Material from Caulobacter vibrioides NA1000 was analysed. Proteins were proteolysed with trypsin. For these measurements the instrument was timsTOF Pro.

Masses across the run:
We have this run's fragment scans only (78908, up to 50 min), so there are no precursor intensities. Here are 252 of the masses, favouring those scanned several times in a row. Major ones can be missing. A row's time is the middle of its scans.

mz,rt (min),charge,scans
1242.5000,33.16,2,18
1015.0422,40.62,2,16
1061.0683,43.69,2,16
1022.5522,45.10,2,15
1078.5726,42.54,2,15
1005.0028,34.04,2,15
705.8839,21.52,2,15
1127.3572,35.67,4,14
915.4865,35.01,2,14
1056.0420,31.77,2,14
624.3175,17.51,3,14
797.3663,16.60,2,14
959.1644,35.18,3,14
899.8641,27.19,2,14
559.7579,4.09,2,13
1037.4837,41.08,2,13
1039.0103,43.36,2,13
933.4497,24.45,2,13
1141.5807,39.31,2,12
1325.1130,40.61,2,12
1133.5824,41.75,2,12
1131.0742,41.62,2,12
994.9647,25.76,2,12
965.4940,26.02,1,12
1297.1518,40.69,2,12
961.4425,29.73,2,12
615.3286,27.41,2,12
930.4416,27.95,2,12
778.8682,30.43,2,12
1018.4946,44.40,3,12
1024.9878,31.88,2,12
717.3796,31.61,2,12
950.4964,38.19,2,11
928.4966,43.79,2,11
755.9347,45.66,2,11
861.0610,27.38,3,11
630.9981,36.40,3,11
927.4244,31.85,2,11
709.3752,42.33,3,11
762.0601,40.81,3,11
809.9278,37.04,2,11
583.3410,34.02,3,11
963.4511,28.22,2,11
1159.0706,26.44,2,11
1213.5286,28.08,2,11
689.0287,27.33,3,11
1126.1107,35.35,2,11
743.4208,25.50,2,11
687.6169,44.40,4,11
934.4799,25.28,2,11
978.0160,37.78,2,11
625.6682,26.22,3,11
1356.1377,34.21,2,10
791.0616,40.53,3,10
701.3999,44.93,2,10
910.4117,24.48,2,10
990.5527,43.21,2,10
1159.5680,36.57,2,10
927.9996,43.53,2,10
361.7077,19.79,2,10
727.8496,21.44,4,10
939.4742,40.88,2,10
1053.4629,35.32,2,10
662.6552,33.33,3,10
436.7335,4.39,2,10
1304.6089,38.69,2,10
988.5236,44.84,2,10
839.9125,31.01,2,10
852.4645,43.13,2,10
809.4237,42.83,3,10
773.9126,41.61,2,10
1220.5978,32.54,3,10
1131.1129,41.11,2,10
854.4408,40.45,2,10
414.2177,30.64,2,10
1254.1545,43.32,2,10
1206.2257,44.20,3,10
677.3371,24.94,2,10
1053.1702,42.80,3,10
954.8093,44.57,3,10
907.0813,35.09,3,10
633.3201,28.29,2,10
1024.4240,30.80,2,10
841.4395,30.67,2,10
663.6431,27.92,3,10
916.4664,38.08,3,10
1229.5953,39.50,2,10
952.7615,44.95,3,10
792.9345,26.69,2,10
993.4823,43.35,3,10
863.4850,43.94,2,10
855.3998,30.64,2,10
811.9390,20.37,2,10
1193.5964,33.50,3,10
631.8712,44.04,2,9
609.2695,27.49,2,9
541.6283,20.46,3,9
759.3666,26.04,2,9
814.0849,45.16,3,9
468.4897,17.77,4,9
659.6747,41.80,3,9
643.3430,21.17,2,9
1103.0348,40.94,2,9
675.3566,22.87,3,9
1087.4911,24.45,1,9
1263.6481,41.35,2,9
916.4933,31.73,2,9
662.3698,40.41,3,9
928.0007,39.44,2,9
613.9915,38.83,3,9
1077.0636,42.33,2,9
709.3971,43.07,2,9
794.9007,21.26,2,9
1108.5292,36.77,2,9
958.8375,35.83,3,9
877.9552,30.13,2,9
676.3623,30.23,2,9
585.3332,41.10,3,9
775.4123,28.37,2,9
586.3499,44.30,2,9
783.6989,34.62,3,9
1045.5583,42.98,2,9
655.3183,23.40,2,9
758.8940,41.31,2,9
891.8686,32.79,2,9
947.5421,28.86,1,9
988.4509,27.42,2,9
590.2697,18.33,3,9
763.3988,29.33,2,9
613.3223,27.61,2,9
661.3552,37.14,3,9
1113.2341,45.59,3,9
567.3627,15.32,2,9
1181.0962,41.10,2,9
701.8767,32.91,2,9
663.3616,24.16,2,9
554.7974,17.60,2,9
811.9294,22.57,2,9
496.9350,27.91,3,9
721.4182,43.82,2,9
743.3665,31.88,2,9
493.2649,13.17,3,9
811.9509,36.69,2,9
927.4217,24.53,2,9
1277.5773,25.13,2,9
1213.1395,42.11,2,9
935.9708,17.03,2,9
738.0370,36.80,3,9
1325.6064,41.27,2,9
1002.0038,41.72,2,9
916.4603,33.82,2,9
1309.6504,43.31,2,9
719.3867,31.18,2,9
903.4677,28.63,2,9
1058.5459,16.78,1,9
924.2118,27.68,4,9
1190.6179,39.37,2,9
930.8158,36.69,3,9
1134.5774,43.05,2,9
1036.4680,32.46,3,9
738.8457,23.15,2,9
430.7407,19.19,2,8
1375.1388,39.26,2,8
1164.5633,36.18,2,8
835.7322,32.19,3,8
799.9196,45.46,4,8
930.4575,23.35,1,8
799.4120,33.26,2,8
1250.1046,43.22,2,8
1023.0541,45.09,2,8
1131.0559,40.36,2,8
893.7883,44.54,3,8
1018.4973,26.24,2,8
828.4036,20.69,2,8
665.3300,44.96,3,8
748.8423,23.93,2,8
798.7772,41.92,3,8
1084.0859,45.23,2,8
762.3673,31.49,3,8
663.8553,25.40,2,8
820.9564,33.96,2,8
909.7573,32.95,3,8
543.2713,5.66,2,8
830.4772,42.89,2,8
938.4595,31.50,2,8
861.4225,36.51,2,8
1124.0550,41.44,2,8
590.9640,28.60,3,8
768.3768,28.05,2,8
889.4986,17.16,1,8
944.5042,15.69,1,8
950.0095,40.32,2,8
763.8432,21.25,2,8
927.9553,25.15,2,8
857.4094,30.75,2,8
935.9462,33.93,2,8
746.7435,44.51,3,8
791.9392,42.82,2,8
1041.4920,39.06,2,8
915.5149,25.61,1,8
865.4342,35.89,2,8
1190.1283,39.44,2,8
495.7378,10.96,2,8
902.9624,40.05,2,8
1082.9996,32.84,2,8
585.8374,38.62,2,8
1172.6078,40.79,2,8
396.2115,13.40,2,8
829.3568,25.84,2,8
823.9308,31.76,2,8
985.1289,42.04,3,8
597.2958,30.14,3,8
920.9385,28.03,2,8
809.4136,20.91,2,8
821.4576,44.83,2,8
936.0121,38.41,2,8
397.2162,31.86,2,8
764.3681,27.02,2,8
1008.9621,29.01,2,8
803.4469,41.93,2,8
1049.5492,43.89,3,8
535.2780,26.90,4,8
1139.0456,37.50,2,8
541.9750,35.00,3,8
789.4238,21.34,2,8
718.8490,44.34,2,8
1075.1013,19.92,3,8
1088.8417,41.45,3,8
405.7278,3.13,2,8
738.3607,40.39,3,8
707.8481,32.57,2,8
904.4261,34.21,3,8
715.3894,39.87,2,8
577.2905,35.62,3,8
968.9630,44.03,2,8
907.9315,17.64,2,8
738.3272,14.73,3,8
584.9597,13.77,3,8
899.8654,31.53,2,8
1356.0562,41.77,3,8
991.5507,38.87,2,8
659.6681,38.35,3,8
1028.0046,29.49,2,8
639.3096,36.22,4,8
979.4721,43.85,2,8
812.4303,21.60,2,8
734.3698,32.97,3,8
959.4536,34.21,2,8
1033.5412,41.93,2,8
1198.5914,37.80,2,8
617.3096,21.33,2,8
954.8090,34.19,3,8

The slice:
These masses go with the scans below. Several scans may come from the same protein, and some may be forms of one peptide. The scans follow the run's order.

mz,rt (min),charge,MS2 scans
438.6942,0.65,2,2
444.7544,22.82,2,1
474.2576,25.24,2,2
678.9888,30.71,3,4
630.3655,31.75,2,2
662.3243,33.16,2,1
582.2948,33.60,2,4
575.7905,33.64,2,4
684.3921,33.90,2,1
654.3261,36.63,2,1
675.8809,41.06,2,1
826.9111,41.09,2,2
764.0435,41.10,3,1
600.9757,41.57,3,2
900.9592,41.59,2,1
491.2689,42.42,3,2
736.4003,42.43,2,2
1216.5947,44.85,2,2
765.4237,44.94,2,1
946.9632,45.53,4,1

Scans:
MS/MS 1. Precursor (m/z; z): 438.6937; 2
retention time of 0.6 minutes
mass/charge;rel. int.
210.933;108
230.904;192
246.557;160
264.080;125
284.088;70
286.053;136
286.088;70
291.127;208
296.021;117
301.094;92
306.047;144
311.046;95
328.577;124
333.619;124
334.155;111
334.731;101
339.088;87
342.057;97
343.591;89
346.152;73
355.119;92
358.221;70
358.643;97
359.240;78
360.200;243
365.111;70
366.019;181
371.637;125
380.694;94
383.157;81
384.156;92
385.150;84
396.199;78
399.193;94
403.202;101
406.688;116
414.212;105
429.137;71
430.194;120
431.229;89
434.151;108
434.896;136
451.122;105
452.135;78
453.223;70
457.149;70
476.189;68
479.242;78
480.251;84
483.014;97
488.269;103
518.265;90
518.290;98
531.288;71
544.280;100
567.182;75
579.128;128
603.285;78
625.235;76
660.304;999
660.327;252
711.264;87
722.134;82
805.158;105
Best hit: DTGDQANR 90%
Fragment matches: y3 360.200; y5 603.285; y6 660.304

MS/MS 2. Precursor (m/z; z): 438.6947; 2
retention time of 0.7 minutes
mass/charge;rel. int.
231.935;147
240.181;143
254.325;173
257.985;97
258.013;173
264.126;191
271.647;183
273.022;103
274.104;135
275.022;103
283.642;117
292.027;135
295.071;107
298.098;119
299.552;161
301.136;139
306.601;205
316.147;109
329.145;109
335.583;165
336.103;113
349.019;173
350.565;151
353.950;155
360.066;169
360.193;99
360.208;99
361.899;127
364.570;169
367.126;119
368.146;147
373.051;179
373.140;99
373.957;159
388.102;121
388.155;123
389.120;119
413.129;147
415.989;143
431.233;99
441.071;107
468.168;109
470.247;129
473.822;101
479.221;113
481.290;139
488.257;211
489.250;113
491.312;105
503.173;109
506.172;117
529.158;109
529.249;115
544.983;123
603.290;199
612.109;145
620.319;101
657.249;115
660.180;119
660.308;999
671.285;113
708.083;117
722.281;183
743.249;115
The same precursor as scan 1 and at about the same time. The peaks in common include that scan's y3, y5 and y6.
Best hit: DTGDQANR 99%
Fragment matches: y3 360.193; y4 488.257; y5 603.290; y6 660.308; b3 274.104; y4-H2O 470.247

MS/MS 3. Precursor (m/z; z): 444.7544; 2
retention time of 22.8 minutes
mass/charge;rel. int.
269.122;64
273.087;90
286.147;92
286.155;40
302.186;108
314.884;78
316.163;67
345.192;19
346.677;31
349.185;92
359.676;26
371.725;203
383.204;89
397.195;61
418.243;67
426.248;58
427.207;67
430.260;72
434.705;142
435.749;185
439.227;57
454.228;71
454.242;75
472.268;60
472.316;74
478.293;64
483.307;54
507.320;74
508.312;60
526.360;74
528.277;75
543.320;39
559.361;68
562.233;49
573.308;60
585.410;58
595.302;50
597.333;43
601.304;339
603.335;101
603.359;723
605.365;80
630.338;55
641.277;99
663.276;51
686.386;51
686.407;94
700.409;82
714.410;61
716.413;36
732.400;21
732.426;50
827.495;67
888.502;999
Best hit: ERPAFLR 80% or something else 20%
Fragment matches: y5 603.359; y5 2+ 302.186; b2 286.155; b3 383.204; b4 454.242; b5 601.304; y3-NH3 418.243; y6-NH3 2+ 371.725; b2-NH3 269.122; b6-NH3 2+ 349.185; a4 426.248; precursor-H2O 2+ 435.749; precursor 888.502; PAF internal 316.163; RPAF internal 472.268

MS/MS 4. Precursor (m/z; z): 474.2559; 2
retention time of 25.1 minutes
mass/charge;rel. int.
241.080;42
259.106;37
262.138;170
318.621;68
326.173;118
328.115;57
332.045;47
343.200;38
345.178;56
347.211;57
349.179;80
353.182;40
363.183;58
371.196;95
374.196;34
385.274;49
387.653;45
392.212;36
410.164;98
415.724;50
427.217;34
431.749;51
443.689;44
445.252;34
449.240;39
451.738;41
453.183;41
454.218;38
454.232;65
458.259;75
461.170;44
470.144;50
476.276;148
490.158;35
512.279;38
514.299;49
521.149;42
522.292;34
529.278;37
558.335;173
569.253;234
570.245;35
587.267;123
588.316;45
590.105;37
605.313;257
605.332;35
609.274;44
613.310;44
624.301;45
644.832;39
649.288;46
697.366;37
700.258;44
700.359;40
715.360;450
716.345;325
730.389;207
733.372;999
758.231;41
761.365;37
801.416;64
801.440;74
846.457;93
Best hit: TIQELTDK 99%
Fragment matches: y2 262.138; y3 363.183; y4 476.276; y5 605.313; y6 733.372; y7 846.457; b3 343.200; y3-H2O 345.178; y4-H2O 458.259; y6-H2O 715.360; y6-NH3 716.345; b3-NH3 326.173; b4-H2O 454.232

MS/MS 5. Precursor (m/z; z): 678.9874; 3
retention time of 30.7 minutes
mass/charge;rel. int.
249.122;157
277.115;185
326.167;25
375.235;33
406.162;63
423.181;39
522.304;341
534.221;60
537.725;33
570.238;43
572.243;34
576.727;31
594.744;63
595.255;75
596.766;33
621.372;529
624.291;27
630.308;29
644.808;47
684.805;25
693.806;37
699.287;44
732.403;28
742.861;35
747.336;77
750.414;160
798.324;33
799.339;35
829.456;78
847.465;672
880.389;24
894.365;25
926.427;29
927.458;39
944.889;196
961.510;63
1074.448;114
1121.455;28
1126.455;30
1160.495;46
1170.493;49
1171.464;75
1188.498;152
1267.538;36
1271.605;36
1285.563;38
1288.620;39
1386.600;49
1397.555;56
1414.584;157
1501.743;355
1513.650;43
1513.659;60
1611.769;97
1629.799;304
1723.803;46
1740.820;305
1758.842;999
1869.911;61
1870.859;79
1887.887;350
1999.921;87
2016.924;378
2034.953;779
Best hit: FEEQGRPDDNPEVFVTR 99%
Fragment matches: y3 375.235; y4 522.304; y5 621.372; y6 750.414; y7 847.465; y8 961.510; y11 1288.620; y11 2+ 644.808; y13 1501.743; y14 1629.799; y15 1758.842; y16 1887.887; b2 277.115; b3 406.162; b4 534.221; b6 747.336; b9 1074.448; b9 2+ 537.725; b10 1188.498; b10 2+ 594.744; b11 1285.563; b12 1414.584; b13 1513.659; b15 2+ 880.389; y6-H2O 732.403; y7-H2O 829.456; y11-NH3 1271.605; y13-NH3 2+ 742.861; y14-H2O 1611.769; y15-H2O 1740.820; y16-NH3 1870.859; b10-H2O 1170.493; b10-NH3 1171.464; b11-H2O 1267.538; b12-NH3 1397.555; b12-NH3 2+ 699.287; a2 249.122; a10 1160.495; a12 1386.600; precursor 2034.953

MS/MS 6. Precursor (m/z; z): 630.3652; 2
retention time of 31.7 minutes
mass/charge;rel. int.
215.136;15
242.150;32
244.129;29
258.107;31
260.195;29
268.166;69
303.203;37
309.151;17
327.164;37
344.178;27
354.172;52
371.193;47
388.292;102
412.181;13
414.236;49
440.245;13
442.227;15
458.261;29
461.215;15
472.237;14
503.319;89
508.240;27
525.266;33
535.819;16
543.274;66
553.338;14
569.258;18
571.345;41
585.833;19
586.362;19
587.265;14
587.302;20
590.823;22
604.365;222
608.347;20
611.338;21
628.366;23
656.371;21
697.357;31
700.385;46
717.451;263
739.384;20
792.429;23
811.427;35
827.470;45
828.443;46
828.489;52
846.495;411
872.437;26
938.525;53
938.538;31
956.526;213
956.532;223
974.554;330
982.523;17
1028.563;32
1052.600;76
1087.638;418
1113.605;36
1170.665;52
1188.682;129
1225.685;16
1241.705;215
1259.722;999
Best hit: ATIQELTDKIK 99%
Fragment matches: y2 260.195; y3 388.292; y4 503.319; y5 604.365; y6 717.451; y7 846.495; y8 974.554; y9 1087.638; y10 1188.682; b4 414.236; b5 543.274; b8 872.437; b10 1113.605; y5-H2O 586.362; y7-H2O 828.489; y8-H2O 956.532; y10-H2O 1170.665; b3-H2O 268.166; b5-H2O 525.266; b9-H2O 982.523; precursor 1259.722; IQ internal 242.150; DK internal 244.129; QE internal 258.107; IQE internal 371.193; LTDK internal 458.261; TIQE internal 472.237

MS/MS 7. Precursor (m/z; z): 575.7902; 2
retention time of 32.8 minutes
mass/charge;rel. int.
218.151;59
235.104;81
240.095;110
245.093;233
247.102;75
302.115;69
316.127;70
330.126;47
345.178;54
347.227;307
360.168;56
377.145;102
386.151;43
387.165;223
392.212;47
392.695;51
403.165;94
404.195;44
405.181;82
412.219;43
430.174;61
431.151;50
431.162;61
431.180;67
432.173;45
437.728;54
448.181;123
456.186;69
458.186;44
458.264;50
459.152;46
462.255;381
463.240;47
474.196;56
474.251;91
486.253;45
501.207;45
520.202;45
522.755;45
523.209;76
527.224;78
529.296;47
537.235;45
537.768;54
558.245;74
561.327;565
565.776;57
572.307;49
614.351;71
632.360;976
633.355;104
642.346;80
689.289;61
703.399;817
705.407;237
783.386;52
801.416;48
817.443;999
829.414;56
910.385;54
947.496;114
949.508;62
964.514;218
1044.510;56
Best hit: ADFNAAVDSLK 99%
Fragment matches: y3 347.227; y4 462.255; y5 561.327; y6 632.360; y7 703.399; y8 817.443; y9 964.514; b4 448.181; y6-H2O 614.351; y9-NH3 947.496; y9-NH3 2+ 474.251; b3-H2O 316.127; b4-H2O 430.174; b4-NH3 431.151; b5-H2O 501.207; DFN internal 377.145; FNAA internal 404.195

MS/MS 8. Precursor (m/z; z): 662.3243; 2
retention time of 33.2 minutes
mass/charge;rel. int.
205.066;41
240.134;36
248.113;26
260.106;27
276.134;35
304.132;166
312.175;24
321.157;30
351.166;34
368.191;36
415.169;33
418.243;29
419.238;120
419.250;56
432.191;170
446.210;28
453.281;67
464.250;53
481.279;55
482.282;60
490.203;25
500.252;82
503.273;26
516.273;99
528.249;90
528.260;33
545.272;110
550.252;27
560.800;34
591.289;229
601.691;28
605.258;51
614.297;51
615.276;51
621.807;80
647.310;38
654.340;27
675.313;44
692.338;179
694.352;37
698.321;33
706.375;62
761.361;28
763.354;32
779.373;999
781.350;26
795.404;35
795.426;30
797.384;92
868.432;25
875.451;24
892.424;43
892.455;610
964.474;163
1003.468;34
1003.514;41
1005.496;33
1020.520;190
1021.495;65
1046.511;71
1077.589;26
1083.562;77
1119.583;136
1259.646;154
Best hit: GM[+15.9949]VQLSTGDMLR 99%
Fragment matches: y3 419.238; y5 591.289; y6 692.338; y7 779.373; y8 892.455; y9 1020.520; y10 1119.583; b2 205.066; b3 304.132; b4 432.191; b5 545.272; y6-NH3 675.313; y7-H2O 761.361; b3-CH4SO 240.134; b4-CH4SO 368.191; b4-NH3 415.169; b5-CH4SO 481.279; b5-NH3 528.249; b6-H2O 614.297; b6-NH3 615.276; a3 276.134

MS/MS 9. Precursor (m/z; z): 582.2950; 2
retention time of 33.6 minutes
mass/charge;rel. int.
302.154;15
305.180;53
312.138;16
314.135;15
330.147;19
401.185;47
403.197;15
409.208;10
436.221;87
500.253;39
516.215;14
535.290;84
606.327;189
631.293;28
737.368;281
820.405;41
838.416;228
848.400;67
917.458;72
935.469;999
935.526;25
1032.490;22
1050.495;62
Best hit: LDPTMAVMTGK 99%
Fragment matches: y3 305.180; y4 436.221; y5 535.290; y6 606.327; y7 737.368; y8 838.416; y9 935.469; y10 1050.495; y8-H2O 820.405; y9-H2O 917.458; y10-H2O 1032.490; b4-H2O 409.208; MAV internal 302.154; PTM-H2O internal 312.138; DPT internal 314.135; PTM internal 330.147; PTMA internal 401.185; PTMAV internal 500.253; PTMAVM internal 631.293

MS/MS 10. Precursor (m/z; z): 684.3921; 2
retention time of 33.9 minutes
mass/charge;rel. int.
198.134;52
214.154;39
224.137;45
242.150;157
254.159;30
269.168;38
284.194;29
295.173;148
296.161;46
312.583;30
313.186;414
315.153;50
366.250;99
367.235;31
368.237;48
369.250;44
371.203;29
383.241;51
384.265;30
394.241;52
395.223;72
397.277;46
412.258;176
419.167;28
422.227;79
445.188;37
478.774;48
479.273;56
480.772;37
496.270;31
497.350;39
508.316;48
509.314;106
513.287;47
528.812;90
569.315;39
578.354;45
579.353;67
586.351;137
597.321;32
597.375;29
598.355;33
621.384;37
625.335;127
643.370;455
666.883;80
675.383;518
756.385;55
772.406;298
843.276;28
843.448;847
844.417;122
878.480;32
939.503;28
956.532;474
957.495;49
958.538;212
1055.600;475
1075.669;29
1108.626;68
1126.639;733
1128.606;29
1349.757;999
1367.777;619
Best hit: QIAVIAEGWKPR 99%
Fragment matches: y4 586.351; y5 643.370; y6 772.406; y7 843.448; y7 2+ 422.227; y8 956.532; y8 2+ 478.774; y9 1055.600; y10 1126.639; b2 242.150; b3 313.186; b4 412.258; y3-NH3 383.241; y4-NH3 569.315; y8-NH3 939.503; y10-H2O 1108.626; b2-H2O 224.137; b3-H2O 295.173; b3-NH3 296.161; b4-H2O 394.241; b4-NH3 395.223; b5-NH3 508.316; b6-NH3 579.353; a2 214.154; precursor-H2O 2+ 675.383; precursor 1367.777; IAV internal 284.194; y8 2+ iso1 479.273

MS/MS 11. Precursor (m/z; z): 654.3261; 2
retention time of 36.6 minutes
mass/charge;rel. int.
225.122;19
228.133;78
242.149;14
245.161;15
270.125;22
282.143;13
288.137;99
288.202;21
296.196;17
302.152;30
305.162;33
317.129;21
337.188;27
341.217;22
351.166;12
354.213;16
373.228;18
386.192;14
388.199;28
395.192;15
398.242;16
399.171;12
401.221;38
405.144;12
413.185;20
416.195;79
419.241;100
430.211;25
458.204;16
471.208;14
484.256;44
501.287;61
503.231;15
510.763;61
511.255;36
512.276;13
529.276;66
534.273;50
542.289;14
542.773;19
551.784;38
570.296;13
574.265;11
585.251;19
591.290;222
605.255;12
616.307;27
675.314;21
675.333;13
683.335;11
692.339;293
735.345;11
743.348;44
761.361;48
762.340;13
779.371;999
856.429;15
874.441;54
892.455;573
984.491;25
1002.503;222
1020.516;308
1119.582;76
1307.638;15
Relative to scan 8, this peptide measures about 16.00 Da lighter. Recurring here: scan 8's y3, y5, y6, y7, y8, y9 and y10. Shifted by that mass: that scan's b3 to 288.137, b4 to 416.195, b5 to 529.276.
Best hit: GMVQLSTGDMLR 99%
Fragment matches: y2 288.202; y3 419.241; y4 534.273; y5 591.290; y6 692.339; y7 779.371; y8 892.455; y9 1020.516; y9 2+ 510.763; y10 1119.582; b3 288.137; b4 416.195; b5 529.276; b6 616.307; y5-NH3 574.265; y6-NH3 675.314; y7-H2O 761.361; y7-NH3 762.340; y8-H2O 874.441; y9-H2O 1002.503; y10-NH3 2+ 551.784; b3-H2O 270.125; b4-NH3 399.171; a4 388.199; a5 501.287; precursor 1307.638; VQ internal 228.133; QL internal 242.149; VQL internal 341.217; TGDM internal 405.144

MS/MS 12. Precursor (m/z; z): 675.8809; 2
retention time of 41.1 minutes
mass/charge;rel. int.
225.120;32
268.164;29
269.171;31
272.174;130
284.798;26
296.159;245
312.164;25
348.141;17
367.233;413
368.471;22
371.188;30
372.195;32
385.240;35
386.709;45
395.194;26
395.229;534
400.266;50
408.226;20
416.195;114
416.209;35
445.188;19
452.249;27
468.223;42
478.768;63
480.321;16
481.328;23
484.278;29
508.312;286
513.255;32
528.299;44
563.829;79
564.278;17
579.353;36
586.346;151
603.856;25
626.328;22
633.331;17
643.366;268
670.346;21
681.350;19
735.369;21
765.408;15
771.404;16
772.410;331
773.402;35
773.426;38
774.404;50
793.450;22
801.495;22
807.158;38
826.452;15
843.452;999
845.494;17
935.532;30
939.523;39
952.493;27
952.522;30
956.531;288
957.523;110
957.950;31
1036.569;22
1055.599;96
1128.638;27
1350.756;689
Compared with scan 10, this peptide measures about 17.02 Da lighter. Shared peaks include scan 10's y4, y5, y6, y7, y8, y8 2+ and y9. Shifted by that mass: scan 10's b2 to 225.120, b3 to 296.159, b4 to 395.229.
Best hit: [-17.0265]-QIAVIAEGWKPR 99%
Fragment matches: y2 272.174; y3 400.266; y4 586.346; y5 643.366; y6 772.410; y6 2+ 386.709; y7 843.452; y8 956.531; y8 2+ 478.768; y9 1055.599; y9 2+ 528.299; y10 2+ 563.829; b2 225.120; b3 296.159; b4 395.229; b5 508.312; b6 579.353; b8 765.408; a3 268.164; a4 367.233; a5 480.321; precursor 1350.756

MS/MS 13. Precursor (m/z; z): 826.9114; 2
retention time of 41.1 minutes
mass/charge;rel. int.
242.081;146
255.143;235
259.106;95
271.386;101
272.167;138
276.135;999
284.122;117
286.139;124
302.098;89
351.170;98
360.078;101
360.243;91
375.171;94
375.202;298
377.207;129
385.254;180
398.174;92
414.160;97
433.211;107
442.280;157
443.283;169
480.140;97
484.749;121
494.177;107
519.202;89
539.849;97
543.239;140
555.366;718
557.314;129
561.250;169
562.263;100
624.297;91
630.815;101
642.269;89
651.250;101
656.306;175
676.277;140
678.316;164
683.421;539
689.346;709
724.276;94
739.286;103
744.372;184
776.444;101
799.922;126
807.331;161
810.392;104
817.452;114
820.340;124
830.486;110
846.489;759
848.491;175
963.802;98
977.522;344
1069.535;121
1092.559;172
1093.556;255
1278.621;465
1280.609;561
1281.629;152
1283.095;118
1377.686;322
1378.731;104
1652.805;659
Best hit: FQVGEDMYGALGIPR 99%
Fragment matches: y2 272.167; y3 385.254; y4 442.280; y5 555.366; y7 683.421; y8 846.489; y9 977.522; y10 1092.559; y12 1278.621; y13 1377.686; y13 2+ 689.346; b2 276.135; b3 375.202; b7 807.331; y2-NH3 255.143; y12-H2O 2+ 630.815; y14-H2O 2+ 744.372; b2-NH3 259.106; precursor 1652.805; VGE internal 286.139; GED internal 302.098

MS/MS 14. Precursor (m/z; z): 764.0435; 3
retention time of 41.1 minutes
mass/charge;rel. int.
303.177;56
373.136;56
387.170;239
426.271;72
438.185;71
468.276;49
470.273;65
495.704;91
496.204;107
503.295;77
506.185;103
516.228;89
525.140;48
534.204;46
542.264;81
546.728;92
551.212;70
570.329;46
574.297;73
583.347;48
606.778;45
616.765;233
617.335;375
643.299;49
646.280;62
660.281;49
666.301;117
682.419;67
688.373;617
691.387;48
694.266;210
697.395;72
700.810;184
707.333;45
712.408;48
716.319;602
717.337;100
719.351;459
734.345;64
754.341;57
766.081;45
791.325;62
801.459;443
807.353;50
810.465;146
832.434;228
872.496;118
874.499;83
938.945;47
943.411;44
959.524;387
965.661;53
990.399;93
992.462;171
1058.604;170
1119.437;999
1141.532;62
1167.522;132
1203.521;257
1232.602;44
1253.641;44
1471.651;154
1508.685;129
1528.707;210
Best hit: DAM[+15.9949]RQEQDEIVSALANSLQR 99%
Fragment matches: y2 303.177; y4 503.295; y5 617.335; y6 688.373; y7 801.459; y8 872.496; y9 959.524; y10 1058.604; b7 2+ 438.185; b8 990.399; b8 2+ 495.704; b9 1119.437; b10 2+ 616.765; b11 2+ 666.301; b9-H2O 2+ 551.212; b12-H2O 2+ 700.810; b13-H2O 1471.651; EQD internal 373.136; b8 2+ iso1 496.204

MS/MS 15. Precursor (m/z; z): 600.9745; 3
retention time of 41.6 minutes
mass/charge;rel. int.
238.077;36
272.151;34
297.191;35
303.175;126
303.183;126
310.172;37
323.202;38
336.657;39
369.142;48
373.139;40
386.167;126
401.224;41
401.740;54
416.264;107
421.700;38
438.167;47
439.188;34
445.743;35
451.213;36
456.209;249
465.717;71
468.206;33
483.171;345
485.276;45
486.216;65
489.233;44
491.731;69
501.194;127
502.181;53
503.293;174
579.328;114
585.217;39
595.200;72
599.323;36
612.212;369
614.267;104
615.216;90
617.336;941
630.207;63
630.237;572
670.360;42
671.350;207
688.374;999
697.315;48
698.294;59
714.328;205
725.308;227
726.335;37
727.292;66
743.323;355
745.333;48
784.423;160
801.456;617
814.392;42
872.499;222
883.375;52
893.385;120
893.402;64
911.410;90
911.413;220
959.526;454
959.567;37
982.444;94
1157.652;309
Relative to scan 14, the neutral mass is about 489.21 Da lighter. Shared peaks include that scan's y2, y4, y5, y6, y7, y8 and y9. Moved by the same mass: scan 14's b8 to 501.194 (b4 here), b9 to 630.237 (b5 here).
Best hit: QEQDEIVSALANSLQR 99%
Fragment matches: y2 303.175; y3 416.264; y4 503.293; y5 617.336; y6 688.374; y7 801.456; y8 872.499; y9 959.526; b3 386.167; b4 501.194; b5 630.237; b6 743.323; y5-H2O 599.323; y6-H2O 670.360; y6-NH3 671.350; y7-NH3 784.423; b3-NH3 369.142; b6-H2O 725.308; b8-H2O 911.410; b9-H2O 982.444; QDEI internal 486.216; EQDE internal 502.181

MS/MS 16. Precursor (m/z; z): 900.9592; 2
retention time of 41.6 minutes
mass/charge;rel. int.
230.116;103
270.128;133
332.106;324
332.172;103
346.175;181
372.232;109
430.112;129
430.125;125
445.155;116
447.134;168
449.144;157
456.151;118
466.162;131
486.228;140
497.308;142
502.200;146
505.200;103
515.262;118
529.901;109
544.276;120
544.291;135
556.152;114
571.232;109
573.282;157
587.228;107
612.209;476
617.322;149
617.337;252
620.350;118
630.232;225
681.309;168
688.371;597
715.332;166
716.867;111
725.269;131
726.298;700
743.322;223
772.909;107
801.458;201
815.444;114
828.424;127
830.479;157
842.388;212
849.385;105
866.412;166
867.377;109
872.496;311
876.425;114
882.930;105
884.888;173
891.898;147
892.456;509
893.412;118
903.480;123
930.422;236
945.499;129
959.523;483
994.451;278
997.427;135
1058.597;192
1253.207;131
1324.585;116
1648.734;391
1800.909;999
The same neutral mass as scan 15, at another charge and at about the same time. Shared peaks include that scan's b5, b6, y5, y6, y7, y8 and y9.
Best hit: QEQDEIVSALANSLQR 90%
Fragment matches: y5 617.337; y6 688.371; y7 801.458; y8 872.496; y9 959.523; y10 1058.597; b5 630.232; b6 743.322; b7 842.388; b6-NH3 726.298; a2 230.116; precursor 1800.909

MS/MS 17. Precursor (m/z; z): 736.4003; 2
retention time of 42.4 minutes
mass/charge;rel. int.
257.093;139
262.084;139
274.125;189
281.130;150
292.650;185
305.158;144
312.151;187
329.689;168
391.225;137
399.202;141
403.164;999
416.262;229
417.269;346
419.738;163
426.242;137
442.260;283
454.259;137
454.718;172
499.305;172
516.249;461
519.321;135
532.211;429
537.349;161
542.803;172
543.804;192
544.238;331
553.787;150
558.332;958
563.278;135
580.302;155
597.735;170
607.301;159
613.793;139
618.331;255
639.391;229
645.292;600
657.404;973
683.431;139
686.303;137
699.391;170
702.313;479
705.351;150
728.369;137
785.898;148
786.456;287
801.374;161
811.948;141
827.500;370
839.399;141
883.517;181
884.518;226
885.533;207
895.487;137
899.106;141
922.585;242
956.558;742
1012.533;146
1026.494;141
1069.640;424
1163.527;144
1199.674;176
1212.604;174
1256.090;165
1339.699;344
Best hit: IC[+57.0215]ELEGIVAAIQR 99%
Fragment matches: y3 416.262; y5 558.332; y6 657.404; y8 827.500; y9 956.558; y10 1069.640; b2 274.125; b3 403.164; b4 516.249; b5 645.292; b6 702.313; C[+57.0215]ELE internal 532.211

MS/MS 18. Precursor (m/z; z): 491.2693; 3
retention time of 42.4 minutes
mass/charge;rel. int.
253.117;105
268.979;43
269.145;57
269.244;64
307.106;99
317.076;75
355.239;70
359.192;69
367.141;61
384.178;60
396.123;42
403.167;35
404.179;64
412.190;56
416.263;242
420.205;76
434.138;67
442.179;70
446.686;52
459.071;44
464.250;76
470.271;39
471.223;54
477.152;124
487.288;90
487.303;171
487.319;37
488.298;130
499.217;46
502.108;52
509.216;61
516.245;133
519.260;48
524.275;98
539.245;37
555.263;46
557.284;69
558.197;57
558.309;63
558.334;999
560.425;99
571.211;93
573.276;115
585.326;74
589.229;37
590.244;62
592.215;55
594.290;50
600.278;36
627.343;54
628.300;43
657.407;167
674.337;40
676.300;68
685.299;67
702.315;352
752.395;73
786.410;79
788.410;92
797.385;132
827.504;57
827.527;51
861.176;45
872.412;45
Same neutral mass as scan 17, at another charge and at about the same time. Shared peaks include scan 17's b3, b4, b6, y3, y5, y6 and y8.
Best hit: IC[+57.0215]ELEGIVAAIQR 99%
Fragment matches: y3 416.263; y4 487.303; y5 558.334; y6 657.407; y8 827.504; b3 403.167; b4 516.245; b6 702.315; y4-NH3 470.271; b7-H2O 797.385

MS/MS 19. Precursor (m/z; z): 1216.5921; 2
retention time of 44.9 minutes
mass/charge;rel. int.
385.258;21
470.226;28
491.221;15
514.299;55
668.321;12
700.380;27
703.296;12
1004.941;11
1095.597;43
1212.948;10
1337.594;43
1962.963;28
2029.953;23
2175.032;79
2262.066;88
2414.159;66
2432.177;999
Best hit: VASPDPTEYDVYPANLWEPLR 90%
Fragment matches: y3 385.258; y4 514.299; y5 700.380; y9 1095.597; y16 1962.963; y18 2175.032; y19 2262.066; b5 470.226; b7 668.321; b12 1337.594; precursor 2432.177; PDPTEY internal 703.296

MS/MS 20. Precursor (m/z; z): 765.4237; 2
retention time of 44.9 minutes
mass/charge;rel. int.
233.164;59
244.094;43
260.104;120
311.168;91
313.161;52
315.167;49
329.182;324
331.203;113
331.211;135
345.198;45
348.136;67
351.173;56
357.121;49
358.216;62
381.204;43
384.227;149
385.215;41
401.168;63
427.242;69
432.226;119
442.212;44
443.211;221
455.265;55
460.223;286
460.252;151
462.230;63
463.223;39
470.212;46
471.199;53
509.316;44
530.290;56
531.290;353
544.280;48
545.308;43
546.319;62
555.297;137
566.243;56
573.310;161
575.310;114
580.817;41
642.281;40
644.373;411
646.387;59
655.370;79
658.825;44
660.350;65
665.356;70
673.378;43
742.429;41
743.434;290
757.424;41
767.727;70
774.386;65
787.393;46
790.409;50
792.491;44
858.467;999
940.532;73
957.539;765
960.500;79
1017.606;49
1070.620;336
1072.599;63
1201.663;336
Best hit: LSQMLVDVLAEGVR 99%
Fragment matches: y3 331.211; y4 460.252; y5 531.290; y6 644.373; y7 743.434; y8 858.467; y9 957.539; y10 1070.620; y11 1201.663; y12 2+ 665.356; b3 329.182; b4 460.223; b5 573.310; b3-H2O 311.168; b4-H2O 442.212; b5-H2O 555.297; a4 432.226; a5 545.308

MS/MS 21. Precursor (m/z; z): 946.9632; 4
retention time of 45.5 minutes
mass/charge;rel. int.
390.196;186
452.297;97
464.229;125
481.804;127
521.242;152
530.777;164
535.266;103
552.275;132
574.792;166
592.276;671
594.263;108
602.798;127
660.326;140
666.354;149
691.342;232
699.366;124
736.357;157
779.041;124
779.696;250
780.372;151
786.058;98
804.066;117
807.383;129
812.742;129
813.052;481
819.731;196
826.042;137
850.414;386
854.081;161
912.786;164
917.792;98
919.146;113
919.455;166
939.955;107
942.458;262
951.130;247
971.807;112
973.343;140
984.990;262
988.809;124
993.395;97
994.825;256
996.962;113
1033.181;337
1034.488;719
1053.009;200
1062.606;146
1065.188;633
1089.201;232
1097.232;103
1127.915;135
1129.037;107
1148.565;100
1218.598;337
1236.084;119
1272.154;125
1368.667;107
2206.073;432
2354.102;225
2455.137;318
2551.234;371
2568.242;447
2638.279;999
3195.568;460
Best hit: DAGVIHIDGGSVTNEDKPADLTM[+15.9949]TLALDDLVAMGEGK 90%
Fragment matches: y4 390.196; y5 521.242; y6 592.276; y7 691.342; y9 919.455; y10 1034.488; y12 1218.598; y13 2+ 666.354; y29 3+ 988.809; b21 2+ 1053.009; b22 2206.073; b26 2638.279; b27 3+ 917.792; b31 3+ 1065.188; b12-H2O 2+ 552.275; b13-H2O 2+ 602.798; b14-NH3 2+ 660.326; precursor-H2O 4+ 942.458

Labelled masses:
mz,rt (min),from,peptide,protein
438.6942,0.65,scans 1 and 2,DTGDQANR,Methyl-accepting chemotaxis protein (A0A0H3C7A0)
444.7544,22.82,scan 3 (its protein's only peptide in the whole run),ERPAFLR (uncertain),"Glutathione S-transferase (A0A0H3C5M3), if the peptide is right (rests on one peptide)"
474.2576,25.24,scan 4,TIQELTDK,Nonspecific lipid-transfer protein (A0A0H3CBU0)
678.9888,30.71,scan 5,FEEQGRPDDNPEVFVTR,adk
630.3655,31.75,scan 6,ATIQELTDKIK,Nonspecific lipid-transfer protein (A0A0H3CBU0)
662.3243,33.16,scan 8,GM[+15.9949]VQLSTGDMLR,adk
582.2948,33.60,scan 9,LDPTMAVMTGK,Nonspecific lipid-transfer protein (A0A0H3CBU0)
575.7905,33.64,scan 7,ADFNAAVDSLK,Methyl-accepting chemotaxis protein (A0A0H3C7A0)
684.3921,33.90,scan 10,QIAVIAEGWKPR,TetR family transcriptional regulator (A0A0H3C5I9)
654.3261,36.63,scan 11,GMVQLSTGDMLR,adk
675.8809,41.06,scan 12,[-17.0265]-QIAVIAEGWKPR,TetR family transcriptional regulator (A0A0H3C5I9)
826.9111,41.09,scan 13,FQVGEDMYGALGIPR,FMN-binding nitroreductase family enzyme (A0A0H3C5M4)
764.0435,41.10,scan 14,DAM[+15.9949]RQEQDEIVSALANSLQR,Methyl-accepting chemotaxis protein (A0A0H3C7A0)
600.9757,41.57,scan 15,QEQDEIVSALANSLQR,Methyl-accepting chemotaxis protein (A0A0H3C7A0)
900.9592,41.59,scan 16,QEQDEIVSALANSLQR,Methyl-accepting chemotaxis protein (A0A0H3C7A0)
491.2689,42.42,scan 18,IC[+57.0215]ELEGIVAAIQR,Methyl-accepting chemotaxis protein (A0A0H3C7A0)
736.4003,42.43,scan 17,IC[+57.0215]ELEGIVAAIQR,Methyl-accepting chemotaxis protein (A0A0H3C7A0)
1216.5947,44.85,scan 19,VASPDPTEYDVYPANLWEPLR,FMN-binding nitroreductase family enzyme (A0A0H3C5M4)
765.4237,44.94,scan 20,LSQMLVDVLAEGVR,TetR family transcriptional regulator (A0A0H3C5I9)
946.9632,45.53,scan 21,DAGVIHIDGGSVTNEDKPADLTM[+15.9949]TLALDDLVAMGEGK,Nonspecific lipid-transfer protein (A0A0H3CBU0)

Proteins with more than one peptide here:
- Scans 1, 2, 7, 14, 15, 16, 17 and 18: 5 peptides of Methyl-accepting chemotaxis protein (CCNA_01727, A0A0H3C7A0). These scans cover residues 9-29, 147-166 and 189-199 of its 501 residues.
- Scans 4, 6, 9 and 21: 4 peptides of Nonspecific lipid-transfer protein (CCNA_02337, A0A0H3CBU0). These scans cover residues 2-12 and 31-78 of its 102 residues.
- Scans 5, 8 and 11: 2 peptides of Adenylate kinase (adk, B8H4F5). These scans cover residues 25-36 and 128-144 of its 191 residues.
- Scans 10, 12 and 20: 2 peptides of TetR family transcriptional regulator (CCNA_00770, A0A0H3C5I9). These scans cover residues 131-144 and 191-202 of its 202 residues.
- Scans 13 and 19: 2 peptides of FMN-binding nitroreductase family enzyme (CCNA_00327, A0A0H3C5M4). These scans cover residues 66-86 and 90-104 of its 220 residues.